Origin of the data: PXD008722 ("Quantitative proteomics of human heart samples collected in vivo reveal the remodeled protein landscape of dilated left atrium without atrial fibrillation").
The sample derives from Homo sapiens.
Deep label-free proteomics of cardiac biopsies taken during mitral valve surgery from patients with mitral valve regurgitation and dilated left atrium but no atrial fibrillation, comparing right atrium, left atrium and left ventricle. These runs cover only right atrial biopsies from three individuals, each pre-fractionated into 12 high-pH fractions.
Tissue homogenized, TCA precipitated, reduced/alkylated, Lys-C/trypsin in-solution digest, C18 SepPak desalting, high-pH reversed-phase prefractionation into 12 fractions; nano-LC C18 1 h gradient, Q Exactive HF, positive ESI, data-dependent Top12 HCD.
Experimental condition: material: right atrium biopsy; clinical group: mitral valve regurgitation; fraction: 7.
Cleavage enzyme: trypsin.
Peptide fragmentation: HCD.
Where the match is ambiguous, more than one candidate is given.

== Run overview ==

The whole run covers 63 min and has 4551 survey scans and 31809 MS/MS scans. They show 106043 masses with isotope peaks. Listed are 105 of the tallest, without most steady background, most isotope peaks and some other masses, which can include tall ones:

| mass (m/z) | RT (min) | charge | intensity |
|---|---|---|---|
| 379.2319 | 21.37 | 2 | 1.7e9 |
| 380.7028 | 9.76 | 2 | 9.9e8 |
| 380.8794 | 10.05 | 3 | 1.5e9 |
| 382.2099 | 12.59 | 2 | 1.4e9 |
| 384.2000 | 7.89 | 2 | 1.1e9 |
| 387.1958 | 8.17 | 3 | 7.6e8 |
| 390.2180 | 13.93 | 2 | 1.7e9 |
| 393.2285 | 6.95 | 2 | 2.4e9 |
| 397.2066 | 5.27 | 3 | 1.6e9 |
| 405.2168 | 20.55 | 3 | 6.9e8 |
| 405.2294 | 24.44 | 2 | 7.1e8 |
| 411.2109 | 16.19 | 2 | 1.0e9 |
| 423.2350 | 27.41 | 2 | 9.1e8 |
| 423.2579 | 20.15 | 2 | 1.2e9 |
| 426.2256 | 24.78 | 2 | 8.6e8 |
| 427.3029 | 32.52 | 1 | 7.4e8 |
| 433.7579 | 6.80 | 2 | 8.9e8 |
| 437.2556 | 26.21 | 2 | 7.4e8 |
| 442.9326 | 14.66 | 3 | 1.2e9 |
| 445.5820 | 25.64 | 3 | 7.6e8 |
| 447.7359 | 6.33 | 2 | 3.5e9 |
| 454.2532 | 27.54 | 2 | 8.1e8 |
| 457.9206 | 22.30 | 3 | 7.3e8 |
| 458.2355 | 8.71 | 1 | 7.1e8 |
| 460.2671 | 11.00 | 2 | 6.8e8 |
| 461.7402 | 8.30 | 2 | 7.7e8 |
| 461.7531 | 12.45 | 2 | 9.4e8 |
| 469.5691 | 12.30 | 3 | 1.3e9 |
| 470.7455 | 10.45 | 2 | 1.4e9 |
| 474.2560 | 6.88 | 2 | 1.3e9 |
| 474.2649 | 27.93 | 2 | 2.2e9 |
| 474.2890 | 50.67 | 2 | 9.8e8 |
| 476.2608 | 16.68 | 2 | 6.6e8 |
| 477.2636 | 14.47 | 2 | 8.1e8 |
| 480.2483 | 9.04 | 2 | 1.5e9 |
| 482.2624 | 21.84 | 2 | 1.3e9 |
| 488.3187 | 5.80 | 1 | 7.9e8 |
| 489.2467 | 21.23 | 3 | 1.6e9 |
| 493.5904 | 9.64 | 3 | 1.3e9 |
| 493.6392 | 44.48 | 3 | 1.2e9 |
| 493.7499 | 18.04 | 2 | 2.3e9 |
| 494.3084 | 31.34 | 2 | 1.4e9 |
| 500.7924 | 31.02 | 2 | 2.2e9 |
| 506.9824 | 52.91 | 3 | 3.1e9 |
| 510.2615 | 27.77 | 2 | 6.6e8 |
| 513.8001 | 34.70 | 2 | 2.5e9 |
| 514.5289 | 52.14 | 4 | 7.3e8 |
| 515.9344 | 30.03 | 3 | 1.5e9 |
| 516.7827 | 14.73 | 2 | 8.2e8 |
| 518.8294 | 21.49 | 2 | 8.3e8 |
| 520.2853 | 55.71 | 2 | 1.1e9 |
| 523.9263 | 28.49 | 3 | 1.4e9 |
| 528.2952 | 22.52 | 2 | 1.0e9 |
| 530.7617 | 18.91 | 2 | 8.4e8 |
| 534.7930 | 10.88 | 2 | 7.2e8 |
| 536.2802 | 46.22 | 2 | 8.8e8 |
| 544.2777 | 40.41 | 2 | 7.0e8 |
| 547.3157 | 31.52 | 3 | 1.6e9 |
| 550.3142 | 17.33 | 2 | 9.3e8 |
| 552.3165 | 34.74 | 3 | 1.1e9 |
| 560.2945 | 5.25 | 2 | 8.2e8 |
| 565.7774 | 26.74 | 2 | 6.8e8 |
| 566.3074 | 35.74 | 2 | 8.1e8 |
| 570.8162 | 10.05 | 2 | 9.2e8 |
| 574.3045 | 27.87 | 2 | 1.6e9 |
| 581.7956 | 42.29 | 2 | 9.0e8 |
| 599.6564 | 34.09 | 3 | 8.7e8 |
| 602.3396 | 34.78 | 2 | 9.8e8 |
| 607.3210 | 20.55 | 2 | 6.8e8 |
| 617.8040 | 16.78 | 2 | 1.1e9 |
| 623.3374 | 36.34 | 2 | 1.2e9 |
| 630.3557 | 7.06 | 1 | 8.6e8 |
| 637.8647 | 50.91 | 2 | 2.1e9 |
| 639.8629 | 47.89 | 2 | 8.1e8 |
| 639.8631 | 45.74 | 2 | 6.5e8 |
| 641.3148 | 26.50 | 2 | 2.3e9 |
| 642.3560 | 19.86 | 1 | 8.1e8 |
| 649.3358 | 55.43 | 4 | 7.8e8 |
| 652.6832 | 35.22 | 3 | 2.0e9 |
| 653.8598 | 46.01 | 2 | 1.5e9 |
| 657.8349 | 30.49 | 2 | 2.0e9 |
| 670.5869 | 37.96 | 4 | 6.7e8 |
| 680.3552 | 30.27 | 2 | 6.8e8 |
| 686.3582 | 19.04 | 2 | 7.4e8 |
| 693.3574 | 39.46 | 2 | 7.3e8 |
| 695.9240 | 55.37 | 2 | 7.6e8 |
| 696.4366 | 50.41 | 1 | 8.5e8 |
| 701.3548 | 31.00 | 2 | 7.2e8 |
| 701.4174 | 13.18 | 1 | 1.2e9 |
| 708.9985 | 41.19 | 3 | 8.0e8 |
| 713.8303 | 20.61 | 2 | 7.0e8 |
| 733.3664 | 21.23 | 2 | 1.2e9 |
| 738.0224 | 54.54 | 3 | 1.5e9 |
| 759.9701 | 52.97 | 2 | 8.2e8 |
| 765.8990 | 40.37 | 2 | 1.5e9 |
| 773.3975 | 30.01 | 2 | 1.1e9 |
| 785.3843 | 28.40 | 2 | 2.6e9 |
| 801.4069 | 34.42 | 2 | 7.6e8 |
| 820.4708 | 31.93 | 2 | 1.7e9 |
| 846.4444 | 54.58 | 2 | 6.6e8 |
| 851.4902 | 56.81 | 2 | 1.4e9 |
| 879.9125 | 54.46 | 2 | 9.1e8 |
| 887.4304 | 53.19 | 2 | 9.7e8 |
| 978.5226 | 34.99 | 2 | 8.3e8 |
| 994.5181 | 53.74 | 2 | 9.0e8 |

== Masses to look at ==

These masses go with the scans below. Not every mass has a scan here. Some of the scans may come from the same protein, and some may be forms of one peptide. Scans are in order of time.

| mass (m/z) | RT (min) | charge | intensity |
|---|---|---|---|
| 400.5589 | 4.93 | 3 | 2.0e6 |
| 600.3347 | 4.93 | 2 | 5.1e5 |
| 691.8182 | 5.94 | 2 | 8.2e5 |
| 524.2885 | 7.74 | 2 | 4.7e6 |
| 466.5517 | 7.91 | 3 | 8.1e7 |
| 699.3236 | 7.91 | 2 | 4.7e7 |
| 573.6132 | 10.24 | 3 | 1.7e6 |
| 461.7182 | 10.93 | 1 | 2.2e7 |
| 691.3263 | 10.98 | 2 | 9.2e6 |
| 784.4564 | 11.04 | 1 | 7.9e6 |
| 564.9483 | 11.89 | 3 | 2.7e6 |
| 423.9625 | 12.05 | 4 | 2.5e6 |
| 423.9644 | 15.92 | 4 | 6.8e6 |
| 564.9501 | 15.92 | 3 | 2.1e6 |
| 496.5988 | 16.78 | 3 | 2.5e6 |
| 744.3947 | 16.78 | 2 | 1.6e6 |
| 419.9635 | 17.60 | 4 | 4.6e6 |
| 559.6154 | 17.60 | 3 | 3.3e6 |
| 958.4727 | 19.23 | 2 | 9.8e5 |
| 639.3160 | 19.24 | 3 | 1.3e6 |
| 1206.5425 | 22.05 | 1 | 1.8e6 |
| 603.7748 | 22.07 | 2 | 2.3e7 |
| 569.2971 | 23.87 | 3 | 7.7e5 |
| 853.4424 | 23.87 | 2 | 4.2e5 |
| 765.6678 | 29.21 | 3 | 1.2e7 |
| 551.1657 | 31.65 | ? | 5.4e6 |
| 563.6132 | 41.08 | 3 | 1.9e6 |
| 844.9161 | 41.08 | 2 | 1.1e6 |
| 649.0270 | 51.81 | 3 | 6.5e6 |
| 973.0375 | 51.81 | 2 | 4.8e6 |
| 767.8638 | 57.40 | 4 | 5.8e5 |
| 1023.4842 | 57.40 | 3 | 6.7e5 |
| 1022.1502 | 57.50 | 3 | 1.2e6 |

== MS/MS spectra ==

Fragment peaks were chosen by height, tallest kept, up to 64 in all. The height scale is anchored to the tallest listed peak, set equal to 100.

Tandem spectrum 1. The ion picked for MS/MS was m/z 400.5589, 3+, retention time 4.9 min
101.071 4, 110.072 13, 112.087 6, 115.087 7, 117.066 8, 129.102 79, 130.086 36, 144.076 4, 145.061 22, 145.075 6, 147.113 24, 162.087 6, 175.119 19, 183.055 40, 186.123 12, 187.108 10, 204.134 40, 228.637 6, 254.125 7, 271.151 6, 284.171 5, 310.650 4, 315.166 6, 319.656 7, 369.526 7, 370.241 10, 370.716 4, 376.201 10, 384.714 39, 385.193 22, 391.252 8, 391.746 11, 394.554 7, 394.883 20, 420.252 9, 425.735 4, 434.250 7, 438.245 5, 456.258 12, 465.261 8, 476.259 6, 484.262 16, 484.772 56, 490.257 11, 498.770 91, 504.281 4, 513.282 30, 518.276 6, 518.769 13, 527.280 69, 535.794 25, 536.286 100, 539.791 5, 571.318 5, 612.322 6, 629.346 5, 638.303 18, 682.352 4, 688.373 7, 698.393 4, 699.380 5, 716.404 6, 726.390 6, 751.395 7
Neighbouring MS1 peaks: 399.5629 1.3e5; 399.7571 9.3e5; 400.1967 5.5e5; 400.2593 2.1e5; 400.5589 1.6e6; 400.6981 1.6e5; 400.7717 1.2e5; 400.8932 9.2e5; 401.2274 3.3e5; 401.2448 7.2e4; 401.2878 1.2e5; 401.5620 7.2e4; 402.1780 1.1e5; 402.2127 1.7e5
What it could be: {"NRGGVQRVEGK": 0.99}
Source protein: Golgi to ER traffic protein 4 homolog (GET4, Q7L5D6)
Assigned peaks:
147.113,y(1)
204.134,y(2)
716.404,y(6)
465.261,y(9)²⁺
271.151,b(2)
385.193,b(4)
484.262,b(5)
612.322,b(6)
384.714,b(7)²⁺
434.250,b(8)²⁺
498.770,b(9)²⁺
527.280,b(10)²⁺
129.102,y(1)-H2O
130.086,y(1)-NH3
186.123,y(2)-H2O
187.108,y(2)-NH3
315.166,y(3)-H2O
571.318,y(5)-NH3
698.393,y(6)-H2O
699.380,y(6)-NH3
456.258,y(9)-H2O²⁺
254.125,b(2)-NH3
751.395,b(7)-NH3
376.201,b(7)-NH3²⁺
425.735,b(8)-NH3²⁺
490.257,b(9)-NH3²⁺
518.276,b(10)-H2O²⁺
518.769,b(10)-NH3²⁺
394.554,precursor-H2O³⁺
394.883,precursor-NH3³⁺
101.071,imm Q
112.087,imm R-NH3

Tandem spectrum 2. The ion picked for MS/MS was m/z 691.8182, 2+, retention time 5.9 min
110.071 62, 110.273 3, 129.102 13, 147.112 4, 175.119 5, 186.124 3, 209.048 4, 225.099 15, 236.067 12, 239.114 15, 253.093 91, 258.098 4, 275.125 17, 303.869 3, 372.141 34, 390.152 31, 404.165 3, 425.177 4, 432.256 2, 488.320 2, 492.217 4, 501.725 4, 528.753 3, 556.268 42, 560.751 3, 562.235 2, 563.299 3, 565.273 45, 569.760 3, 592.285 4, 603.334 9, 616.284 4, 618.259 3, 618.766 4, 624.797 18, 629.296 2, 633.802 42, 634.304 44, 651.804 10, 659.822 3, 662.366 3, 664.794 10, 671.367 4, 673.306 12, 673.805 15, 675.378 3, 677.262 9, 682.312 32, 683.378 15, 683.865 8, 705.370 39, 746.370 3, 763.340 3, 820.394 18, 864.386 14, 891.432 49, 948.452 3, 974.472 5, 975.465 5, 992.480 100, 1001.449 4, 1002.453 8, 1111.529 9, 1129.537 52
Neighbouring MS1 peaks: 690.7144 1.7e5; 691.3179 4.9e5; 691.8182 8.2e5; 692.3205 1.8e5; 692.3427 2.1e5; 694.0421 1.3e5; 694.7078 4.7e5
What it could be: {"DHHTADLC(+57.02)REK selected as M+1": 0.99}
Source protein: Protein-glutamine gamma-glutamyltransferase 2 (TGM2, P21980)
Assigned peaks:
147.112,y(1)
432.256,y(3)
592.285,y(4)
705.370,y(5)
820.394,y(6)
891.432,y(7)
992.480,y(8)
1129.537,y(9)
565.273,y(9)²⁺
633.802,y(10)²⁺
253.093,b(2)
390.152,b(3)
562.235,b(5)
677.262,b(6)
618.259,b(10)²⁺
129.102,y(1)-H2O
974.472,y(8)-H2O
1111.529,y(9)-H2O
556.268,y(9)-H2O²⁺
624.797,y(10)-H2O²⁺
372.141,b(3)-H2O
225.099,a(2)
682.312,precursor-H2O²⁺
239.114,internal HT
275.125,internal HH
425.177,internal HTAD
110.071,imm H
618.766,b(10)²⁺+i
634.304,y(10)²⁺+i

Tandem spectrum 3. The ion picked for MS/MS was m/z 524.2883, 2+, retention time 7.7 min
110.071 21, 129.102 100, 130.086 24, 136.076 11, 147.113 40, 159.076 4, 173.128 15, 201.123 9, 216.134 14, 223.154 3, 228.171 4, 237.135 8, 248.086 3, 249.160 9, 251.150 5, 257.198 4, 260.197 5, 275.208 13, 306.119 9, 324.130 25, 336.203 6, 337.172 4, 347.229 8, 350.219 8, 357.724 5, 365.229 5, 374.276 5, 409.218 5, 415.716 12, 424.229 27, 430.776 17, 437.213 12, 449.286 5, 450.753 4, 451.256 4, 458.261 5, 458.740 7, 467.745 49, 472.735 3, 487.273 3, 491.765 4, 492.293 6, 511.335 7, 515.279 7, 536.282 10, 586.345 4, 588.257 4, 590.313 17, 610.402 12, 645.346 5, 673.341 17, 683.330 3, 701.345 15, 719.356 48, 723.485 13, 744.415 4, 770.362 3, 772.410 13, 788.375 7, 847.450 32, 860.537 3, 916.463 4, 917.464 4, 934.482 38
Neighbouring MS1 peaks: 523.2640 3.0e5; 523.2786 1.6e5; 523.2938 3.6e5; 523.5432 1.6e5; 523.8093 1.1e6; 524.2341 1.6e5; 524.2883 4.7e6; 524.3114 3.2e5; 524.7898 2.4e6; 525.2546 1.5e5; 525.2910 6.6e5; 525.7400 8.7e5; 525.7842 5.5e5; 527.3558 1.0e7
What it could be: {"LSKENESLK": 0.99}
Source protein: CAP-Gly domain-containing linker protein 1 (CLIP1, P30622)
Assigned peaks:
147.113,y(1)
260.197,y(2)
347.229,y(3)
590.313,y(5)
719.356,y(6)
847.450,y(7)
424.229,y(7)²⁺
934.482,y(8)
467.745,y(8)²⁺
201.123,b(2)
458.261,b(4)
701.345,b(6)
788.375,b(7)
129.102,y(1)-H2O
130.086,y(1)-NH3
415.716,y(7)-NH3²⁺
917.464,y(8)-NH3
458.740,y(8)-H2O²⁺
683.330,b(6)-H2O
770.362,b(7)-H2O
173.128,a(2)
515.279,precursor-H2O²⁺
216.134,internal SK

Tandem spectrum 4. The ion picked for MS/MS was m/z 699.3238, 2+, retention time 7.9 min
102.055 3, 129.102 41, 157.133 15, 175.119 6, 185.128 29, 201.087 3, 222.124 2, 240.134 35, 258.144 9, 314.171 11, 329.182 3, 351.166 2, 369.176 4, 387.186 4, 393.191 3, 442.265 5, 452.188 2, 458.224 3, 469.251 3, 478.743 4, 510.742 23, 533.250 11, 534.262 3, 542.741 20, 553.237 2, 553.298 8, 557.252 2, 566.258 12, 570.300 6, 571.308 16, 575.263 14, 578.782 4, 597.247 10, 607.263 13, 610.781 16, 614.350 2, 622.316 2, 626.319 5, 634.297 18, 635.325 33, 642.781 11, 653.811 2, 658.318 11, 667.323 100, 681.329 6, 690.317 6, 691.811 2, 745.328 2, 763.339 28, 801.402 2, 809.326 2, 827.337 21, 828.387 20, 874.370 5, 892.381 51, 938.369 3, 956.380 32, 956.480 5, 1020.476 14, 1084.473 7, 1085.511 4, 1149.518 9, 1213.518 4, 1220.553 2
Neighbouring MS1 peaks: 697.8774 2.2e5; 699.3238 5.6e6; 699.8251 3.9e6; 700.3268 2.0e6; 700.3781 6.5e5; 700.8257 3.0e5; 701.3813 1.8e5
What it could be: {"LAEKEETGM(+15.99)AM(+15.99)R": 0.99}
Source protein: Protein-glutamine gamma-glutamyltransferase 2 (TGM2, P21980)
Assigned peaks:
175.119,y(1)
393.191,y(3)
597.247,y(5)
827.337,y(7)
956.380,y(8)
1084.473,y(9)
542.741,y(9)²⁺
1213.518,y(10)
607.263,y(10)²⁺
642.781,y(11)²⁺
185.128,b(2)
314.171,b(3)
442.265,b(4)
571.308,b(5)
801.402,b(7)
533.250,y(5)-CH4SO
634.297,y(6)-CH4SO
763.339,y(7)-CH4SO
809.326,y(7)-H2O
892.381,y(8)-CH4SO
938.369,y(8)-H2O
1020.476,y(9)-CH4SO
510.742,y(9)-CH4SO²⁺
1149.518,y(10)-CH4SO
575.263,y(10)-CH4SO²⁺
1220.553,y(11)-CH4SO
610.781,y(11)-CH4SO²⁺
553.298,b(5)-H2O
157.133,a(2)
667.323,precursor-CH4SO²⁺
690.317,precursor-H2O²⁺
329.182,internal AEK
369.176,internal EKE-H2O
387.186,internal EKE
458.224,internal AEKE
102.055,imm E

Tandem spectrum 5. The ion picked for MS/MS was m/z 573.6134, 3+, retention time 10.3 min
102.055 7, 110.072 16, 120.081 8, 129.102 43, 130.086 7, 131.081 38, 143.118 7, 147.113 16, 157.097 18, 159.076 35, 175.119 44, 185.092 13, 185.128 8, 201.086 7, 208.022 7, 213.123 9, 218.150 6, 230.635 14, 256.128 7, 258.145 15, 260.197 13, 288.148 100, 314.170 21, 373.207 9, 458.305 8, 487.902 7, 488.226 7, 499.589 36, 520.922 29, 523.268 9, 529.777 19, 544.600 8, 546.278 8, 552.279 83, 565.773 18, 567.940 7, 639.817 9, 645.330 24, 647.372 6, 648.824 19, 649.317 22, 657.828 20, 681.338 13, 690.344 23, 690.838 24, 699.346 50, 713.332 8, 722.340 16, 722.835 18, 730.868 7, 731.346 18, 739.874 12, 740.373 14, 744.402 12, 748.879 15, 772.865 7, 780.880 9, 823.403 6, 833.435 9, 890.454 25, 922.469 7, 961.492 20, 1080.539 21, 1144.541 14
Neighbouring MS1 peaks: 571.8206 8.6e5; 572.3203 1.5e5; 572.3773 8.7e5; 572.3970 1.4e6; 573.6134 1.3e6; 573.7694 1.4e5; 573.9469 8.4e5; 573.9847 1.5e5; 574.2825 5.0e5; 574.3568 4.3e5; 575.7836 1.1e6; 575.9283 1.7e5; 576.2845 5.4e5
What it could be: {"SAVM(+15.99)SGNRPLDDRER": 0.90}
Source protein: Uncharacterized protein C1orf198 (C1orf198, Q9H425)
Assigned peaks:
175.119,y(1)
230.635,y(3)²⁺
288.148,y(4)²⁺
657.828,y(11)²⁺
731.346,y(12)²⁺
487.902,y(12)³⁺
780.880,y(13)²⁺
520.922,y(13)³⁺
544.600,y(14)³⁺
159.076,b(2)
258.145,b(3)
1144.541,b(11)
772.865,b(14)²⁺
648.824,y(11)-H2O²⁺
649.317,y(11)-NH3²⁺
699.346,y(12)-CH4SO²⁺
722.340,y(12)-H2O²⁺
722.835,y(12)-NH3²⁺
748.879,y(13)-CH4SO²⁺
1080.539,b(11)-CH4SO
131.081,a(2)
552.279,precursor-CH4SO³⁺
567.940,precursor-NH3³⁺
102.055,imm E

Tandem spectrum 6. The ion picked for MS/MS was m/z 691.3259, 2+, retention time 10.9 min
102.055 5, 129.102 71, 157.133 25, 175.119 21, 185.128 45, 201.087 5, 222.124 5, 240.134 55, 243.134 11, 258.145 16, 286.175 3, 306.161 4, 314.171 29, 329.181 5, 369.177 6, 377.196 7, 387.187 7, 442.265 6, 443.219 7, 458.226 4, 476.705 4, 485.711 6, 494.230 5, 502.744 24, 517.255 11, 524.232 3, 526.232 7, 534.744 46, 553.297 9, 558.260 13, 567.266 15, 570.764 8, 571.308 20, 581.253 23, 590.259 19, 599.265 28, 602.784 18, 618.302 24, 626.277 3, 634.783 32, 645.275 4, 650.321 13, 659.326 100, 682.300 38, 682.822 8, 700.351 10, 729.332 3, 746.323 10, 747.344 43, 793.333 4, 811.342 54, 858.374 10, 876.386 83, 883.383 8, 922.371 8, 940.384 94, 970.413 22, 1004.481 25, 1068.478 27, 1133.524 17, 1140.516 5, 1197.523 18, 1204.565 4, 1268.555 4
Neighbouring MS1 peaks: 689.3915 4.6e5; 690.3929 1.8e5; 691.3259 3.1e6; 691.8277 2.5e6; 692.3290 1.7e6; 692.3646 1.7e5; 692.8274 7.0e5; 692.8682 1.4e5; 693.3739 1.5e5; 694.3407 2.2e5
Relative to scan 4, this peptide measures about 16.00 Da lighter. The peaks in common include that scan's b(2), b(3), b(4), b(5) and y(1). Shifted by that mass: scan 4's y(3) to 377.196, y(5) to 581.253, y(7) to 811.342, y(8) to 940.384, y(9) to 1068.478.
What it could be: {"LAEKEETGM(+15.99)AMR": 0.98}
Source protein: Protein-glutamine gamma-glutamyltransferase 2 (TGM2, P21980)
Assigned peaks:
175.119,y(1)
306.161,y(2)
377.196,y(3)
524.232,y(4)
581.253,y(5)
682.300,y(6)
811.342,y(7)
940.384,y(8)
1068.478,y(9)
534.744,y(9)²⁺
1197.523,y(10)
599.265,y(10)²⁺
1268.555,y(11)
634.783,y(11)²⁺
185.128,b(2)
314.171,b(3)
442.265,b(4)
571.308,b(5)
700.351,b(6)
517.255,y(5)-CH4SO
618.302,y(6)-CH4SO
747.344,y(7)-CH4SO
793.333,y(7)-H2O
876.386,y(8)-CH4SO
922.371,y(8)-H2O
1004.481,y(9)-CH4SO
502.744,y(9)-CH4SO²⁺
526.232,y(9)-NH3²⁺
1133.524,y(10)-CH4SO
567.266,y(10)-CH4SO²⁺
590.259,y(10)-H2O²⁺
1204.565,y(11)-CH4SO
602.784,y(11)-CH4SO²⁺
553.297,b(5)-H2O
494.230,b(9)-H2O²⁺
157.133,a(2)
286.175,a(3)
659.326,precursor-CH4SO²⁺
201.087,internal AE
240.134,internal EK-H2O
258.145,internal EK
329.181,internal AEK
369.177,internal EKE-H2O
387.187,internal EKE
458.226,internal AEKE
102.055,imm E

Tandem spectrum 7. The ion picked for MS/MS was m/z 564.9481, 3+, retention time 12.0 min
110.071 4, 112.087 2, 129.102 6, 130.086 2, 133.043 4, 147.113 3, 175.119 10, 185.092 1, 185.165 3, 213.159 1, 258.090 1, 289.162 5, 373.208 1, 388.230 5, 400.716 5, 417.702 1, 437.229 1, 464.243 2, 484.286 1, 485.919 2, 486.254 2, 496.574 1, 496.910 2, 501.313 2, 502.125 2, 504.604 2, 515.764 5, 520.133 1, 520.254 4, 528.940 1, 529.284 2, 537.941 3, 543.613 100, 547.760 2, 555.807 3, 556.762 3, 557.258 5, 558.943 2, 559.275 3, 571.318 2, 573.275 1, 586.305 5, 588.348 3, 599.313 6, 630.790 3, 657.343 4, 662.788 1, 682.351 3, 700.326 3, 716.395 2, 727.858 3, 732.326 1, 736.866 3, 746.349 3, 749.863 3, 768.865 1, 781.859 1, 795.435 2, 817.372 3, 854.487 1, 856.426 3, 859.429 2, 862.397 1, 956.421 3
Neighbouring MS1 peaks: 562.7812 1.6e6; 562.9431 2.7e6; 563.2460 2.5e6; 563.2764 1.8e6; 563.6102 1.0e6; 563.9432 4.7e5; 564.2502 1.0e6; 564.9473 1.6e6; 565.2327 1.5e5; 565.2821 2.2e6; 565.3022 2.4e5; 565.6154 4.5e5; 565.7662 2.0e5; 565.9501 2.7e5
What it could be: {"IVRDDM(+15.99)LC(+57.02)AGNTRR": 0.99}
Source protein: Tryptase beta-2 (TPSB2, P20231) (or a close relative)
Assigned peaks:
175.119,y(1)
417.702,y(7)²⁺
547.760,y(9)²⁺
662.788,y(11)²⁺
213.159,b(2)
484.286,b(4)
599.313,b(5)
746.349,b(6)
859.429,b(7)
529.284,y(4)-NH3
586.305,y(5)-NH3
657.343,y(6)-NH3
817.372,y(7)-NH3
515.764,y(9)-CH4SO²⁺
630.790,y(11)-CH4SO²⁺
732.326,y(12)-NH3²⁺
781.859,y(13)-NH3²⁺
682.351,b(6)-CH4SO
795.435,b(7)-CH4SO
185.165,a(2)
571.318,a(5)
543.613,precursor-CH4SO³⁺
558.943,precursor-H2O³⁺
559.275,precursor-NH3³⁺
112.087,imm R-NH3
133.043,imm C(cam)

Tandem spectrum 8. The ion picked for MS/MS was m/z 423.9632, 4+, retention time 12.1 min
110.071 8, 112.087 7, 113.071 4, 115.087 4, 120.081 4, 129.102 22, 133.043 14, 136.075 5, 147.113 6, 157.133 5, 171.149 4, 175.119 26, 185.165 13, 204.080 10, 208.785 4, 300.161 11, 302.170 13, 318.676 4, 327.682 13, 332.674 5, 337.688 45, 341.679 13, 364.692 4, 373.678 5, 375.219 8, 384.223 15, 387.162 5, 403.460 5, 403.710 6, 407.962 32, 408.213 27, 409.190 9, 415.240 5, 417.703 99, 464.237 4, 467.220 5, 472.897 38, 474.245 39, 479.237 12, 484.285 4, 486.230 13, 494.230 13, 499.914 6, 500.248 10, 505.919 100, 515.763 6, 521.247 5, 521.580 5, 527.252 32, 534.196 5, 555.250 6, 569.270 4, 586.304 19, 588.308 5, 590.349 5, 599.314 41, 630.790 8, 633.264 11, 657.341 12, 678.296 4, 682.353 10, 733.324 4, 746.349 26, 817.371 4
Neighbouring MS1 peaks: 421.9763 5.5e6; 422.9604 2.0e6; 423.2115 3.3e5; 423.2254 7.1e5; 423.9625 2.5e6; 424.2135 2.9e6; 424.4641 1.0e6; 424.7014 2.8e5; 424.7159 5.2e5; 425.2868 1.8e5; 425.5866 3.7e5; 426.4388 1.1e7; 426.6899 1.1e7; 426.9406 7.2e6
The same neutral mass as scan 7, in a different charge state and at about the same time. Shared peaks include scan 7's b(4), b(5), b(6), y(1) and y(7)²⁺.
What it could be: {"IVRDDM(+15.99)LC(+57.02)AGNTRR": 0.99}
Source protein: Tryptase beta-2 (TPSB2, P20231) (or a close relative)
Assigned peaks:
175.119,y(1)
302.170,y(5)²⁺
337.688,y(6)²⁺
417.703,y(7)²⁺
474.245,y(8)²⁺
494.230,y(12)³⁺
527.252,y(13)³⁺
484.285,b(4)
599.314,b(5)
300.161,b(5)²⁺
746.349,b(6)
373.678,b(6)²⁺
415.240,y(3)-NH3
586.304,y(5)-NH3
657.341,y(6)-NH3
817.371,y(7)-NH3
409.190,y(7)-NH3²⁺
682.353,b(6)-CH4SO
185.165,a(2)
407.962,precursor-CH4SO⁴⁺
387.162,internal RDD
486.230,internal VRDD
534.196,internal RDDM(+15.99)
112.087,imm R-NH3
133.043,imm C(cam)
408.213,precursor-CH4SO⁴⁺+i

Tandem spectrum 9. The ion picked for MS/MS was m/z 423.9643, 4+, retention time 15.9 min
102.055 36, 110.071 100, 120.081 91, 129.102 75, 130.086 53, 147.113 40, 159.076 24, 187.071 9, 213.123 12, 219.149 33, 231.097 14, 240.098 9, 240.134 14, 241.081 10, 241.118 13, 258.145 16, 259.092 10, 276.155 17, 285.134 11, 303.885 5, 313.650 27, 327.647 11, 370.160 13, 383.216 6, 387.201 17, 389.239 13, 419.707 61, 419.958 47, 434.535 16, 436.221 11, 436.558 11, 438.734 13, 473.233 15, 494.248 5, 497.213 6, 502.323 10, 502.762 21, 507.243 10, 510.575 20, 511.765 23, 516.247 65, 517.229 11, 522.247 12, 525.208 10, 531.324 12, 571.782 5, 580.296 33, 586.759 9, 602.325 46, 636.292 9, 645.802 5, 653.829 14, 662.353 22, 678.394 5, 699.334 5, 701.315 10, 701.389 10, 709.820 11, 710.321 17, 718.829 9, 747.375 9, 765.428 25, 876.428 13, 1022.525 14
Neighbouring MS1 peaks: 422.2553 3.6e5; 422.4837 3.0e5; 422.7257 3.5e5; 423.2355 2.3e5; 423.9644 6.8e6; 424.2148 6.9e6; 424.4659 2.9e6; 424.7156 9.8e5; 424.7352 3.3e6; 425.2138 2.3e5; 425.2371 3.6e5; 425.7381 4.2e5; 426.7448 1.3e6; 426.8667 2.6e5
What it could be: {"KEEFHEQSFRVEK": 0.99}
Source protein: Factor VII-activating protease (HABP2, Q14520)
Assigned peaks:
147.113,y(1)
276.155,y(2)
531.324,y(4)
678.394,y(5)
765.428,y(6)
383.216,y(6)²⁺
1022.525,y(8)
511.765,y(8)²⁺
580.296,y(9)²⁺
387.201,y(9)³⁺
653.829,y(10)²⁺
436.221,y(10)³⁺
522.247,y(12)³⁺
258.145,b(2)
473.233,b(11)³⁺
516.247,b(12)³⁺
129.102,y(1)-H2O
130.086,y(1)-NH3
438.734,y(7)-NH3²⁺
502.762,y(8)-H2O²⁺
571.782,y(9)-NH3²⁺
240.134,b(2)-H2O
241.118,b(2)-NH3
370.160,b(3)-NH3
517.229,b(4)-NH3
327.647,b(5)-NH3²⁺
419.707,precursor-NH3⁴⁺
231.097,internal EE-CO
241.081,internal EE-H2O
259.092,internal EE
285.134,internal FH
102.055,imm E
110.071,imm H
120.081,imm F
419.958,precursor-NH3⁴⁺+i
436.558,y(10)³⁺+i

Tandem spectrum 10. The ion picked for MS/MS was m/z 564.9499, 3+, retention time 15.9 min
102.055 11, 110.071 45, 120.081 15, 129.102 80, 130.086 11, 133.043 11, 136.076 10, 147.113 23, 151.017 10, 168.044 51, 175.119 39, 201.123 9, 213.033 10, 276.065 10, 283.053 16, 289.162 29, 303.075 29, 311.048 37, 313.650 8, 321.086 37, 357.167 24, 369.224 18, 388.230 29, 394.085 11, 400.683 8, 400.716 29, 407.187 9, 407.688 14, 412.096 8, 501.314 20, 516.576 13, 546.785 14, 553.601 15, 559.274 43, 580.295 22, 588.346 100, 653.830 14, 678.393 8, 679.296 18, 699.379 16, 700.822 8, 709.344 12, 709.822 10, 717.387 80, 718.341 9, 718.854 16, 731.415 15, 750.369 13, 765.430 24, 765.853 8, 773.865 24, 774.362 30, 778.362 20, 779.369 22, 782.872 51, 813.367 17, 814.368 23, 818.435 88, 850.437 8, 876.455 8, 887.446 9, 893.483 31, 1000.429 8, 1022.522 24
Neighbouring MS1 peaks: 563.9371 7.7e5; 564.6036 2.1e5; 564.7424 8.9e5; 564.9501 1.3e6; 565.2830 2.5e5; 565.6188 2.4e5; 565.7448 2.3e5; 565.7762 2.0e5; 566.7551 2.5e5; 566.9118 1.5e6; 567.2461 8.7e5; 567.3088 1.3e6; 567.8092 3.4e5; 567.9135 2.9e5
The same neutral mass as scan 9, at another charge and at about the same time. Shared peaks include that scan's y(1), y(5), y(6), y(8), y(9)²⁺ and y(10)²⁺.
What it could be: {"KEEFHEQSFRVEK": 0.99}
Source protein: Factor VII-activating protease (HABP2, Q14520)
Assigned peaks:
147.113,y(1)
678.393,y(5)
765.430,y(6)
893.483,y(7)
1022.522,y(8)
580.295,y(9)²⁺
653.830,y(10)²⁺
782.872,y(12)²⁺
400.683,b(6)²⁺
709.344,b(11)²⁺
773.865,b(12)²⁺
129.102,y(1)-H2O
130.086,y(1)-NH3
876.455,y(7)-NH3
774.362,y(12)-NH3²⁺
559.274,precursor-NH3³⁺
102.055,imm E
110.071,imm H
120.081,imm F

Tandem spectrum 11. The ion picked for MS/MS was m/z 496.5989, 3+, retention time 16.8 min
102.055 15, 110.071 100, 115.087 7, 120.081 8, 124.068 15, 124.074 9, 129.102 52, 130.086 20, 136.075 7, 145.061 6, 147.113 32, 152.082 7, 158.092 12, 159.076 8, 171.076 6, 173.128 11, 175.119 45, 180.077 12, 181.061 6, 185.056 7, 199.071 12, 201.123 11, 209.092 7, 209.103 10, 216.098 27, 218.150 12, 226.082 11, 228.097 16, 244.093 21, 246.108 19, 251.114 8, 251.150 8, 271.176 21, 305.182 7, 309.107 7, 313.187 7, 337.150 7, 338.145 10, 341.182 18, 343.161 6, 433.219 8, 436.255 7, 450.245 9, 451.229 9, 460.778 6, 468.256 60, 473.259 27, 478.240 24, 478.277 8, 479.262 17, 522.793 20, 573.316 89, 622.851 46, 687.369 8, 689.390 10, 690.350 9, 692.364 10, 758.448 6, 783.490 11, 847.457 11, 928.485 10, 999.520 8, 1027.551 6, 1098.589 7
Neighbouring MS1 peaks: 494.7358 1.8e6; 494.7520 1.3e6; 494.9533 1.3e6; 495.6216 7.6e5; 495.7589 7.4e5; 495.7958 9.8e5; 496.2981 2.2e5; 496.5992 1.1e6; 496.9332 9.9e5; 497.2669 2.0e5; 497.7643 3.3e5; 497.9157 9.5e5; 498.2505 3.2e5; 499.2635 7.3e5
What it could be: {"NEVTVLRGENASAK": 0.99}
Source protein: CAP-Gly domain-containing linker protein 1 (CLIP1, P30622)
Assigned peaks:
147.113,y(1)
218.150,y(2)
305.182,y(3)
473.259,y(9)²⁺
522.793,y(10)²⁺
573.316,y(11)²⁺
622.851,y(12)²⁺
687.369,y(13)²⁺
244.093,b(2)
343.161,b(3)
129.102,y(1)-H2O
130.086,y(1)-NH3
201.123,y(2)-NH3
928.485,y(9)-NH3
1027.551,y(10)-NH3
226.082,b(2)-H2O
216.098,a(2)
102.055,imm E

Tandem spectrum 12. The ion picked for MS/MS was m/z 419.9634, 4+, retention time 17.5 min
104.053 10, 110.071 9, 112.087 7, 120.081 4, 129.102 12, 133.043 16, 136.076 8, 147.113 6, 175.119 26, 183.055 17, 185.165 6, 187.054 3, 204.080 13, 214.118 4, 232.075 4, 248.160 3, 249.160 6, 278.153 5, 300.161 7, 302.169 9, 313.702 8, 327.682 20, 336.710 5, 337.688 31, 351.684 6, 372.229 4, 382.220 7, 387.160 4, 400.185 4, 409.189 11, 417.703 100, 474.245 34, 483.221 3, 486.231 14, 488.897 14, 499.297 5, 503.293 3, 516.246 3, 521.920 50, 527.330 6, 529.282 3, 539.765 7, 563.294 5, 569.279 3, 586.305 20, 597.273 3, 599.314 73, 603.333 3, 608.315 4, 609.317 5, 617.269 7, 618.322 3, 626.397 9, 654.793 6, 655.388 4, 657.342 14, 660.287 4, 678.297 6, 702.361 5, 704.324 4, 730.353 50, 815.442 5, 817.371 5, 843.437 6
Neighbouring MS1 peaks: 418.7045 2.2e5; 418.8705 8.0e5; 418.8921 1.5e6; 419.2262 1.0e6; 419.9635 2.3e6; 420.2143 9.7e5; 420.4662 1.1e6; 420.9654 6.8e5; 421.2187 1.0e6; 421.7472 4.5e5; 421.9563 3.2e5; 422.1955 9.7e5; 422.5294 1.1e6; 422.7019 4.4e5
Relative to scan 7, this peptide measures about 16.00 Da lighter. Recurring here: scan 7's b(5), y(1) and y(7)²⁺. Moved by the same mass, divided by the ion's charge: scan 7's b(6) to 730.353, b(7) to 843.437, y(9)²⁺ to 539.765, y(11)²⁺ to 654.793.
What it could be: {"IVRDDMLC(+57.02)AGNTRR": 0.99}
Source protein: Tryptase beta-2 (TPSB2, P20231) (or a close relative)
Assigned peaks:
175.119,y(1)
603.333,y(5)
302.169,y(5)²⁺
337.688,y(6)²⁺
417.703,y(7)²⁺
474.245,y(8)²⁺
539.765,y(9)²⁺
597.273,y(10)²⁺
654.793,y(11)²⁺
488.897,y(12)³⁺
521.920,y(13)³⁺
599.314,b(5)
300.161,b(5)²⁺
730.353,b(6)
843.437,b(7)
529.282,y(4)-NH3
586.305,y(5)-NH3
657.342,y(6)-NH3
817.371,y(7)-NH3
409.189,y(7)-NH3²⁺
185.165,a(2)
702.361,a(6)
815.442,a(7)
204.080,internal C(+57.02)A-CO
232.075,internal C(+57.02)A
387.160,internal RDD
486.231,internal VRDD
104.053,imm M
112.087,imm R-NH3
133.043,imm C(cam)

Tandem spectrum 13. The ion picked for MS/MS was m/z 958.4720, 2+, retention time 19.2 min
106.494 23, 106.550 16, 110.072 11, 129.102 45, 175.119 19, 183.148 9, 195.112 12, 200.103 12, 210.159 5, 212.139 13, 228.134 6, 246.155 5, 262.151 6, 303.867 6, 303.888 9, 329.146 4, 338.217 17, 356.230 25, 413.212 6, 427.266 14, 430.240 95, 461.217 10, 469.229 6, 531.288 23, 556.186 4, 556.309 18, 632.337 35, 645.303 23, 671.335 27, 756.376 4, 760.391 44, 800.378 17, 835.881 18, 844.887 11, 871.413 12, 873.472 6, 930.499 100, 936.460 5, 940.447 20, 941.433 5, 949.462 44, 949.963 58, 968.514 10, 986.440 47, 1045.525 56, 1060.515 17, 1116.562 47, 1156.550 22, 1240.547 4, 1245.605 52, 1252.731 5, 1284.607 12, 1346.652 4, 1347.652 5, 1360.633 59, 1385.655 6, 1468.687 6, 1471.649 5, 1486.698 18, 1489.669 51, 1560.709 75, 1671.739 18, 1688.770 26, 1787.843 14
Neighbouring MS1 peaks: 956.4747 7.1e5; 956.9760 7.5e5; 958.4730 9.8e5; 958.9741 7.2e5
What it could be: {"KVQAEDEAN(+0.98)GLQTTPASR": 0.99}
Source protein: CAP-Gly domain-containing linker protein 1 (CLIP1, P30622)
Assigned peaks:
175.119,y(1)
262.151,y(2)
430.240,y(4)
531.288,y(5)
632.337,y(6)
760.391,y(7)
873.472,y(8)
930.499,y(9)
1045.525,y(10)
1116.562,y(11)
1245.605,y(12)
1360.633,y(13)
1489.669,y(14)
1560.709,y(15)
1688.770,y(16)
844.887,y(16)²⁺
1787.843,y(17)
356.230,b(3)
427.266,b(4)
556.309,b(5)
671.335,b(6)
800.378,b(7)
871.413,b(8)
986.440,b(9)
1156.550,b(11)
1284.607,b(12)
1385.655,b(13)
1486.698,b(14)
413.212,y(4)-NH3
1671.739,y(16)-NH3
835.881,y(16)-H2O²⁺
210.159,b(2)-H2O
338.217,b(3)-H2O
1468.687,b(14)-H2O
949.462,precursor-H2O²⁺
949.963,precursor-NH3²⁺
200.103,internal QA
228.134,internal VQ
329.146,internal QAE

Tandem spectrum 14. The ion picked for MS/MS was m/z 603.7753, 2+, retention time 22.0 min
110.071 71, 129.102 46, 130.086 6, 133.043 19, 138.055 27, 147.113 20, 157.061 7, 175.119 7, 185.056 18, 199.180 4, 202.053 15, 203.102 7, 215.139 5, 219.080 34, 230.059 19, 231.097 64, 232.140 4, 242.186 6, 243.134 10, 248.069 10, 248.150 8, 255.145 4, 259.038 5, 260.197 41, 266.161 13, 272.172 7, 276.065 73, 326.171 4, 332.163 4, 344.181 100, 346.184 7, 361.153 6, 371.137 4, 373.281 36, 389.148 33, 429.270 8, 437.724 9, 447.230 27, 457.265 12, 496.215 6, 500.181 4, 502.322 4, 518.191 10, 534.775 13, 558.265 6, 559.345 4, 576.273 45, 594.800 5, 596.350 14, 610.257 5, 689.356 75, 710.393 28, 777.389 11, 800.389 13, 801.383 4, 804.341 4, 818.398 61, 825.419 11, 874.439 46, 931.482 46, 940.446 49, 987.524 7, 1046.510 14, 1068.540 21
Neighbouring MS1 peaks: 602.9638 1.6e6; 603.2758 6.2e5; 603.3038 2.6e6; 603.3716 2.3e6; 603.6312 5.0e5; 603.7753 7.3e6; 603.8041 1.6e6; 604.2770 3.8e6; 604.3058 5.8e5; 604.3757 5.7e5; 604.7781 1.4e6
What it could be: {"C(+57.02)DLELETNGR": 0.99}
Source protein: Protein-glutamine gamma-glutamyltransferase 2 (TGM2, P21980)
Assigned peaks:
175.119,y(1)
232.140,y(2)
346.184,y(3)
447.230,y(4)
576.273,y(5)
689.356,y(6)
818.398,y(7)
931.482,y(8)
1046.510,y(9)
276.065,b(2)
389.148,b(3)
518.191,b(4)
558.265,y(5)-H2O
800.389,y(7)-H2O
371.137,b(3)-H2O
500.181,b(4)-H2O
133.043,a(1)
248.069,a(2)
361.153,a(3)
326.171,internal LET-H2O
344.181,internal LET
Probably co-isolated: AM(+15.99)LPPNSFQGK [z=2] - y(1) 147.113, b(2) 219.080, b(3) 332.163, y(7) 777.389, y(8) 874.439, y(9) 987.524

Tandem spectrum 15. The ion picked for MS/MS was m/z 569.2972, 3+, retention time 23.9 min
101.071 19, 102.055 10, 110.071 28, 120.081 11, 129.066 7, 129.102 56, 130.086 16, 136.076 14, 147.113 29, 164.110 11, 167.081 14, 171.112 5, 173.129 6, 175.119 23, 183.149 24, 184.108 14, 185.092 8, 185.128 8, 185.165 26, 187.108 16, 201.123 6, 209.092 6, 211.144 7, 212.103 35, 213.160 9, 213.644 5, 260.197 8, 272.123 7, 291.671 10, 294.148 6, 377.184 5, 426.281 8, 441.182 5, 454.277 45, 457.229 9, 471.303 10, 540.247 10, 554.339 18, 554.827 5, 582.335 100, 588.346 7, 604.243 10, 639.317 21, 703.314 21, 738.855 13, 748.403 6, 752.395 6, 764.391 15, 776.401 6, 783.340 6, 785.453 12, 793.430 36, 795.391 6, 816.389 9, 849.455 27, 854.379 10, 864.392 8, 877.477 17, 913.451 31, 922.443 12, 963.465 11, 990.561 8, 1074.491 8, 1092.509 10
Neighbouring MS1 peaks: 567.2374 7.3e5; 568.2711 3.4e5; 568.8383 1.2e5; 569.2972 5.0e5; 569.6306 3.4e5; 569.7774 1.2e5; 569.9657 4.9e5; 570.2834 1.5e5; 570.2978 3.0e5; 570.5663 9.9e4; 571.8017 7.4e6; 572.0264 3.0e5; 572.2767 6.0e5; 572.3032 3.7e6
What it could be: {"RTPVQPNPIVYM(+15.99)M(+15.99)K": 0.99}
Source protein: NADH dehydrogenase [ubiquinone] 1 beta subcomplex subunit 10 (NDUFB10, O96000)
Assigned peaks:
147.113,y(1)
294.148,y(2)
441.182,y(3)
604.243,y(4)
703.314,y(5)
913.451,y(7)
457.229,y(7)²⁺
454.277,b(4)
582.335,b(5)
291.671,b(5)²⁺
793.430,b(7)
129.102,y(1)-H2O
130.086,y(1)-NH3
377.184,y(3)-CH4SO
540.247,y(4)-CH4SO
639.317,y(5)-CH4SO
752.395,y(6)-CH4SO
849.455,y(7)-CH4SO
776.401,b(7)-NH3
426.281,a(4)
554.339,a(5)
101.071,imm Q
136.076,imm Y

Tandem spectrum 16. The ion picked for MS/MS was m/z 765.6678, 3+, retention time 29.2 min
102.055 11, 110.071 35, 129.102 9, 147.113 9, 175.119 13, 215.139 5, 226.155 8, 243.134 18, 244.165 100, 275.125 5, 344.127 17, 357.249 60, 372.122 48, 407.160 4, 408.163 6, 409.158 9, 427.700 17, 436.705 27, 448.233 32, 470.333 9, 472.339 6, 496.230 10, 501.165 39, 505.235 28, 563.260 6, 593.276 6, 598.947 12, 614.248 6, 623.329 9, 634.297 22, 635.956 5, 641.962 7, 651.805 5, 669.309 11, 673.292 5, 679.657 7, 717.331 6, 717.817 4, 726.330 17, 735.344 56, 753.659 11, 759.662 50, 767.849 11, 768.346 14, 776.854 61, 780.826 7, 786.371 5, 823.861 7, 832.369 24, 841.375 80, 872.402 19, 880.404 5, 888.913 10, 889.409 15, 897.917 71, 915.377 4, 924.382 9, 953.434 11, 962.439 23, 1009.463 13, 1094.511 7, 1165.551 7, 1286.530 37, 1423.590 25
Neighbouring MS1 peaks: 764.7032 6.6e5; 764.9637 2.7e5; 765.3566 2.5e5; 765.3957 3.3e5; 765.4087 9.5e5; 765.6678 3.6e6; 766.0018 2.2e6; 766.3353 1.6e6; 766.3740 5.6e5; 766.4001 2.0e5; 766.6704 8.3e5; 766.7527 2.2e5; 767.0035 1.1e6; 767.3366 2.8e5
What it could be: {"C(+39.99)DLELETNGRDHHTADLC(+57.02)R": 0.70}
Source protein: Protein-glutamine gamma-glutamyltransferase 2 (TGM2, P21980), if the peptide is right
Assigned peaks:
175.119,y(1)
448.233,y(3)
563.260,y(4)
634.297,y(5)
735.344,y(6)
872.402,y(7)
436.705,y(7)²⁺
1009.463,y(8)
505.235,y(8)²⁺
669.309,y(11)²⁺
726.330,y(12)²⁺
776.854,y(13)²⁺
841.375,y(14)²⁺
897.917,y(15)²⁺
962.439,y(16)²⁺
641.962,y(16)³⁺
679.657,y(17)³⁺
372.122,b(3)
501.165,b(4)
614.248,b(5)
1286.530,b(11)
1423.590,b(12)
780.826,b(13)²⁺
924.382,b(16)²⁺
717.331,y(6)-H2O
427.700,y(7)-H2O²⁺
496.230,y(8)-H2O²⁺
717.817,y(12)-NH3²⁺
767.849,y(13)-H2O²⁺
768.346,y(13)-NH3²⁺
832.369,y(14)-H2O²⁺
888.913,y(15)-H2O²⁺
889.409,y(15)-NH3²⁺
953.434,y(16)-H2O²⁺
915.377,b(16)-H2O²⁺
344.127,a(3)
759.662,precursor-H2O³⁺
215.139,internal LE-CO
243.134,internal LE
275.125,internal HH
102.055,imm E
110.071,imm H

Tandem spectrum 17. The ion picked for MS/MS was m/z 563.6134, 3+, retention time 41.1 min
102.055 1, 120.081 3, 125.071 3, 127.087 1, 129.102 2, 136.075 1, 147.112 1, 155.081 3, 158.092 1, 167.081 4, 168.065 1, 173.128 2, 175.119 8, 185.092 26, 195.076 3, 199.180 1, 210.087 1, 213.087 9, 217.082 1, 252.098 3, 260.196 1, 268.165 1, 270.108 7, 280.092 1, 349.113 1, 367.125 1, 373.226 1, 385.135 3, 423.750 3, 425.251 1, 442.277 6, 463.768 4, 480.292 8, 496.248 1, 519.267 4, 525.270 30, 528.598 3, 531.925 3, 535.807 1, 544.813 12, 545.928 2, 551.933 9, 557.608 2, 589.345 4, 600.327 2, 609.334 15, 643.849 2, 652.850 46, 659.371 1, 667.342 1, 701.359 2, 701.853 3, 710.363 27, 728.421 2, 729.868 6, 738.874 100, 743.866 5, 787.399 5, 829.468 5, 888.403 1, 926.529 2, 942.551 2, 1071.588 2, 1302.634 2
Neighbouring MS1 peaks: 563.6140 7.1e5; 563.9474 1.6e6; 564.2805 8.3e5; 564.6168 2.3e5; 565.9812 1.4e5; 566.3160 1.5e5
What it could be: {"DPGDSEELTRFPGLR": 0.99}
Source protein: Uncharacterized protein C1orf198 (C1orf198, Q9H425)
Assigned peaks:
175.119,y(1)
442.277,y(4)
589.345,y(5)
373.226,y(6)²⁺
423.750,y(7)²⁺
480.292,y(8)²⁺
544.813,y(9)²⁺
609.334,y(10)²⁺
652.850,y(11)²⁺
710.363,y(12)²⁺
738.874,y(13)²⁺
787.399,y(14)²⁺
525.270,y(14)³⁺
213.087,b(2)
270.108,b(3)
385.135,b(4)
158.092,y(1)-NH3
425.251,y(4)-NH3
728.421,y(6)-NH3
829.468,y(7)-NH3
942.551,y(8)-NH3
1071.588,y(9)-NH3
535.807,y(9)-H2O²⁺
600.327,y(10)-H2O²⁺
643.849,y(11)-H2O²⁺
701.359,y(12)-H2O²⁺
701.853,y(12)-NH3²⁺
729.868,y(13)-H2O²⁺
195.076,b(2)-H2O
252.098,b(3)-H2O
367.125,b(4)-H2O
185.092,a(2)
557.608,precursor-H2O³⁺
127.087,internal PG-CO
155.081,internal PG
217.082,internal SE
268.165,internal PGL
102.055,imm E
120.081,imm F

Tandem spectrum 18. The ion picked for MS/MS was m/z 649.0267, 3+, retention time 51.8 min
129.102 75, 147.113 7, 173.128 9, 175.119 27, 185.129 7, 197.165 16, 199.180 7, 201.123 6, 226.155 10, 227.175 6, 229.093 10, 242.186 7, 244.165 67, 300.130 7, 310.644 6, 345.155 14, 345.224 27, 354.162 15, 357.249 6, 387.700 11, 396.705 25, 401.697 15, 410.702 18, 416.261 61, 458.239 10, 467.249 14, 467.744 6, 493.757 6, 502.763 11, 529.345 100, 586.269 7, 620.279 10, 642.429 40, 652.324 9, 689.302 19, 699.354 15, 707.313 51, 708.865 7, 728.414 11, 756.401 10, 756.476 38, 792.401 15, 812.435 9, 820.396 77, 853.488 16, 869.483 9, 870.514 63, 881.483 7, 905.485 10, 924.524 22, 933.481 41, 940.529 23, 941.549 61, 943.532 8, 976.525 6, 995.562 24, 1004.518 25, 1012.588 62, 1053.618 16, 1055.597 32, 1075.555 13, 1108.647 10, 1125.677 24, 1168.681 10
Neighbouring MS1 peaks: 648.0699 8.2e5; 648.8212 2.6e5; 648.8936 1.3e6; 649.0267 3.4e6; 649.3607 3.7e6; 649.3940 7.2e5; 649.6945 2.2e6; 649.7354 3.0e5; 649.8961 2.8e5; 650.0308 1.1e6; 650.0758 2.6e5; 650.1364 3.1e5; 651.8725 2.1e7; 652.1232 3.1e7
What it could be: {"TRNTM(+15.99)SLLAANNLLAGLR": 0.99}
Source protein: Glyoxylate reductase/hydroxypyruvate reductase (GRHPR, Q9UBQ7)
Assigned peaks:
175.119,y(1)
345.224,y(3)
416.261,y(4)
529.345,y(5)
642.429,y(6)
756.476,y(7)
870.514,y(8)
941.549,y(9)
1012.588,y(10)
1125.677,y(11)
620.279,b(5)
310.644,b(5)²⁺
707.313,b(6)
354.162,b(6)²⁺
820.396,b(7)
410.702,b(7)²⁺
933.481,b(8)
467.249,b(8)²⁺
1004.518,b(9)
502.763,b(9)²⁺
1075.555,b(10)
652.324,b(12)²⁺
708.865,b(13)²⁺
853.488,y(8)-NH3
924.524,y(9)-NH3
995.562,y(10)-NH3
1108.647,y(11)-NH3
689.302,b(6)-H2O
345.155,b(6)-H2O²⁺
401.697,b(7)-H2O²⁺
869.483,b(8)-CH4SO
458.239,b(8)-H2O²⁺
493.757,b(9)-H2O²⁺
756.401,b(14)-H2O²⁺
792.401,a(7)
905.485,a(8)
976.525,a(9)
173.128,internal SL-CO
185.129,internal LA
199.180,internal LL-CO
201.123,internal SL
227.175,internal LL
229.093,internal NN
300.130,internal ANN

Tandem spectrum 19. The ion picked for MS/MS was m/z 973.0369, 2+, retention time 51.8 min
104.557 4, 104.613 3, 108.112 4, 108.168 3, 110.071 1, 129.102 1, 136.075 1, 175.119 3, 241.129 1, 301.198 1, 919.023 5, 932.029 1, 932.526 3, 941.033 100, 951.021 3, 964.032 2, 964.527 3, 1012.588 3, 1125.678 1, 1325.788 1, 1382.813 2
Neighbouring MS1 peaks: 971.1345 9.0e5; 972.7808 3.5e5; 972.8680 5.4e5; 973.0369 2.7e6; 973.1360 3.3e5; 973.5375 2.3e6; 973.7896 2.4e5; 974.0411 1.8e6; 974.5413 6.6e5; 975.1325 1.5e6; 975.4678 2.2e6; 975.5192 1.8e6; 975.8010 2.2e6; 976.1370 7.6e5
The same neutral mass as scan 18, at another charge and at about the same time. Recurring here: scan 18's y(1), y(10) and y(11).
What it could be: {"TRNTM(+15.99)SLLAANNLLAGLR": 0.60}
Source protein: Glyoxylate reductase/hydroxypyruvate reductase (GRHPR, Q9UBQ7), if the peptide is right
Assigned peaks:
175.119,y(1)
1012.588,y(10)
1125.678,y(11)
1325.788,y(13)
241.129,b(2)-NH3
941.033,precursor-CH4SO²⁺
964.032,precursor-H2O²⁺
964.527,precursor-NH3²⁺

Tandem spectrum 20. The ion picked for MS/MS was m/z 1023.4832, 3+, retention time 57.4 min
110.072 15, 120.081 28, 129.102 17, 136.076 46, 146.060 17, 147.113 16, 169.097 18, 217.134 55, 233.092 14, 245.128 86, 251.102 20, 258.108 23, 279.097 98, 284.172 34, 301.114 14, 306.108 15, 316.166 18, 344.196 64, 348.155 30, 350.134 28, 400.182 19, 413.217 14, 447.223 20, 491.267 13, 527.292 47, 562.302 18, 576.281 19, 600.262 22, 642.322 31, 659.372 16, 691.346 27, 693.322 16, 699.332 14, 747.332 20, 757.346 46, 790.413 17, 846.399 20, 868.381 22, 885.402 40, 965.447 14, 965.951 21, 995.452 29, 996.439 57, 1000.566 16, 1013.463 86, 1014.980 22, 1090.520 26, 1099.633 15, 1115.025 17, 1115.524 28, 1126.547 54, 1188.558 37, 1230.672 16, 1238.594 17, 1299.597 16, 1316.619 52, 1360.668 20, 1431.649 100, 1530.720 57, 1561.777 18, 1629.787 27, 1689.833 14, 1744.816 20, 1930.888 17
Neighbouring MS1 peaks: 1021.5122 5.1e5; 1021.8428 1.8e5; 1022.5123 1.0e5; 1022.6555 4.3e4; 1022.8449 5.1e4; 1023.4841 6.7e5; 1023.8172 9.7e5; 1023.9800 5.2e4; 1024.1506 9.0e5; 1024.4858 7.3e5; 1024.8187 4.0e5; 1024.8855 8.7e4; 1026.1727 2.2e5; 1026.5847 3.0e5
What it could be: {"YDAPFVFAEVNADVVDW(+3.99)IQQDDGSVHK": 0.90}
Source protein: Protein-glutamine gamma-glutamyltransferase 2 (TGM2, P21980)
Assigned peaks:
147.113,y(1)
284.172,y(2)
527.292,y(5)
642.322,y(6)
757.346,y(7)
885.402,y(8)
1013.463,y(9)
1126.547,y(10)
1316.619,y(11)
1431.649,y(12)
1530.720,y(13)
1629.787,y(14)
1744.816,y(15)
965.447,y(17)²⁺
1014.980,y(18)²⁺
1115.025,y(20)²⁺
1188.558,y(21)²⁺
279.097,b(2)
350.134,b(3)
693.322,b(6)
129.102,y(1)-H2O
868.381,y(8)-NH3
995.452,y(9)-H2O
996.439,y(9)-NH3
1299.597,y(11)-NH3
251.102,a(2)
169.097,internal AP
217.134,internal PF-CO
245.128,internal PF
301.114,internal NAD
306.108,internal DW(+3.99)
316.166,internal APF
344.196,internal PFV
348.155,internal FAE
400.182,internal VNAD
447.223,internal VFAE
491.267,internal PFVF
562.302,internal PFVFA
691.346,internal PFVFAE
110.072,imm H
120.081,imm F
136.076,imm Y
965.951,y(17)²⁺+i
1115.524,y(20)²⁺+i

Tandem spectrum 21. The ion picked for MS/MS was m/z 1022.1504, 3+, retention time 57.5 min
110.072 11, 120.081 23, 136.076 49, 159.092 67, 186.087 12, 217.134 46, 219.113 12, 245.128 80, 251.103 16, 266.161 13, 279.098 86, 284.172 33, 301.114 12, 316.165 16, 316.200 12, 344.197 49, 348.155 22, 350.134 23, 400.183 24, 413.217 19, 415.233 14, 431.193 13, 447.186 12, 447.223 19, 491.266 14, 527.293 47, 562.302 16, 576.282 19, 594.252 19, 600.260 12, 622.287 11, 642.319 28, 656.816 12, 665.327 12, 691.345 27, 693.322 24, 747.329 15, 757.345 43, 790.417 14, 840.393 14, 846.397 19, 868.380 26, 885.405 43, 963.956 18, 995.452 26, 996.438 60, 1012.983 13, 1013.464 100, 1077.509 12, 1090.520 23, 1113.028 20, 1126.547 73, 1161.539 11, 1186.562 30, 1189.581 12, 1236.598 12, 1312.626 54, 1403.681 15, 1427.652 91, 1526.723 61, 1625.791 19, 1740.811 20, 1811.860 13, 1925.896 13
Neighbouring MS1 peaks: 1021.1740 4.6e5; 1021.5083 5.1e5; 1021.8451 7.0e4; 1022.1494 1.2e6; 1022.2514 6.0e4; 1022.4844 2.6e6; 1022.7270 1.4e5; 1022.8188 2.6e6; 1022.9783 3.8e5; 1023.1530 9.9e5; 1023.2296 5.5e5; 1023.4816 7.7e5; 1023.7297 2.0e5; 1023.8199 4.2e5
Against scan 20, this peptide measures about 4.00 Da lighter. Shared peaks include that scan's b(6), y(2), y(5), y(6), y(7), y(8), y(9) and y(10). Shifted by that mass: scan 20's y(11) to 1312.626, y(12) to 1427.652, y(13) to 1526.723, y(14) to 1625.791, y(15) to 1740.811.
What it could be: {"YDAPFVFAEVNADVVDWIQQDDGSVHK": 0.99}
Source protein: Protein-glutamine gamma-glutamyltransferase 2 (TGM2, P21980)
Assigned peaks:
284.172,y(2)
527.293,y(5)
642.319,y(6)
757.345,y(7)
885.405,y(8)
1013.464,y(9)
1126.547,y(10)
1312.626,y(11)
656.816,y(11)²⁺
1427.652,y(12)
1526.723,y(13)
1625.791,y(14)
1740.811,y(15)
1811.860,y(16)
1925.896,y(17)
1012.983,y(18)²⁺
1077.509,y(19)²⁺
1113.028,y(20)²⁺
1186.562,y(21)²⁺
279.098,b(2)
350.134,b(3)
447.186,b(4)
594.252,b(5)
693.322,b(6)
840.393,b(7)
266.161,y(2)-H2O
868.380,y(8)-NH3
995.452,y(9)-H2O
996.438,y(9)-NH3
251.103,a(2)
665.327,a(6)
186.087,internal NA
217.134,internal PF-CO
219.113,internal FA
245.128,internal PF
301.114,internal NAD
316.165,internal APF
344.197,internal PFV
348.155,internal FAE
400.183,internal VNAD
415.233,internal APFV
431.193,internal DAPF
447.223,internal VFAE
491.266,internal PFVF
562.302,internal PFVFA
691.345,internal PFVFAE
110.072,imm H
120.081,imm F
136.076,imm Y
159.092,imm W

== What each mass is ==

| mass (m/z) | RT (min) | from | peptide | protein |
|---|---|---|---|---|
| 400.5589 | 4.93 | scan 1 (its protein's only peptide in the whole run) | NRGGVQRVEGK | GET4 (rests on one peptide) |
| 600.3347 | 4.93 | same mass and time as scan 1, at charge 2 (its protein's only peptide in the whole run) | NRGGVQRVEGK | GET4 (rests on one peptide) |
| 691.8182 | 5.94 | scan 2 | DHHTADLC(+57.02)REK selected as M+1 | TGM2 |
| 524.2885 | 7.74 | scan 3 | LSKENESLK | CLIP1 |
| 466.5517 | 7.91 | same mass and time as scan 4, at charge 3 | LAEKEETGM(+15.99)AM(+15.99)R | TGM2 |
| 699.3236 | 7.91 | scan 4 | LAEKEETGM(+15.99)AM(+15.99)R | TGM2 |
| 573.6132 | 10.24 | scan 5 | SAVM(+15.99)SGNRPLDDRER | C1orf198 |
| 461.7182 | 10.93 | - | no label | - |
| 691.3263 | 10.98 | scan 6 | LAEKEETGM(+15.99)AMR | TGM2 |
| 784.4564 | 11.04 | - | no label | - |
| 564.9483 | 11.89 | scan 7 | IVRDDM(+15.99)LC(+57.02)AGNTRR | TPSB2 (or a close relative) |
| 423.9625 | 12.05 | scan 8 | IVRDDM(+15.99)LC(+57.02)AGNTRR | TPSB2 (or a close relative) |
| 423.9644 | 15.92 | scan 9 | KEEFHEQSFRVEK | HABP2 |
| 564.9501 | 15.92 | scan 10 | KEEFHEQSFRVEK | HABP2 |
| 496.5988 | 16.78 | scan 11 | NEVTVLRGENASAK | CLIP1 |
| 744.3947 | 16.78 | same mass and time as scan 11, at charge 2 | NEVTVLRGENASAK | CLIP1 |
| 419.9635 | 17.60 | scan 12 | IVRDDMLC(+57.02)AGNTRR | TPSB2 (or a close relative) |
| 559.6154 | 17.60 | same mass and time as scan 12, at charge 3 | IVRDDMLC(+57.02)AGNTRR | TPSB2 (or a close relative) |
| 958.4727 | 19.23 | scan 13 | KVQAEDEAN(+0.98)GLQTTPASR | CLIP1 |
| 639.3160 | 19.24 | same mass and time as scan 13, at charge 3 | KVQAEDEAN(+0.98)GLQTTPASR | CLIP1 |
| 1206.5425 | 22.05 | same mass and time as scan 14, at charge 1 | C(+57.02)DLELETNGR | TGM2 |
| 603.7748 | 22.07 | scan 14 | C(+57.02)DLELETNGR | TGM2 |
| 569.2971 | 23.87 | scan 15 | RTPVQPNPIVYM(+15.99)M(+15.99)K | NDUFB10 |
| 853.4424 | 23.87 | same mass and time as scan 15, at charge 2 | RTPVQPNPIVYM(+15.99)M(+15.99)K | NDUFB10 |
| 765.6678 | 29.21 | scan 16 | C(+39.99)DLELETNGRDHHTADLC(+57.02)R (uncertain) | TGM2, if the peptide is right |
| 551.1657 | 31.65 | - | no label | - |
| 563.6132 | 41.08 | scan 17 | DPGDSEELTRFPGLR | C1orf198 |
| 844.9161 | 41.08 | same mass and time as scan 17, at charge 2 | DPGDSEELTRFPGLR | C1orf198 |
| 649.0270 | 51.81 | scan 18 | TRNTM(+15.99)SLLAANNLLAGLR | GRHPR |
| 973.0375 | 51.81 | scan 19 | TRNTM(+15.99)SLLAANNLLAGLR (uncertain) | GRHPR, if the peptide is right |
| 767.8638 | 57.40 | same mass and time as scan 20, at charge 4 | YDAPFVFAEVNADVVDW(+3.99)IQQDDGSVHK | TGM2 |
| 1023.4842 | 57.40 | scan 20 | YDAPFVFAEVNADVVDW(+3.99)IQQDDGSVHK | TGM2 |
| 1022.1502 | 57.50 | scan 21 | YDAPFVFAEVNADVVDWIQQDDGSVHK | TGM2 |

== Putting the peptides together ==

- Scans 2, 4, 6, 14, 20 and 21: 4 peptides of Protein-glutamine gamma-glutamyltransferase 2 (TGM2, P21980). These scans cover residues 10-30, 388-414 and 465-476 of its 687 residues. Scan 16 may belong here too.
- Scans 3, 11 and 13: 3 peptides of CAP-Gly domain-containing linker protein 1 (CLIP1, P30622). These scans cover residues 127-144, 598-606 and 1254-1267 of its 1438 residues.
- Scans 5 and 17: 2 peptides of Uncharacterized protein C1orf198 (C1orf198, Q9H425). These scans cover residues 13-27 and 84-98 of its 327 residues.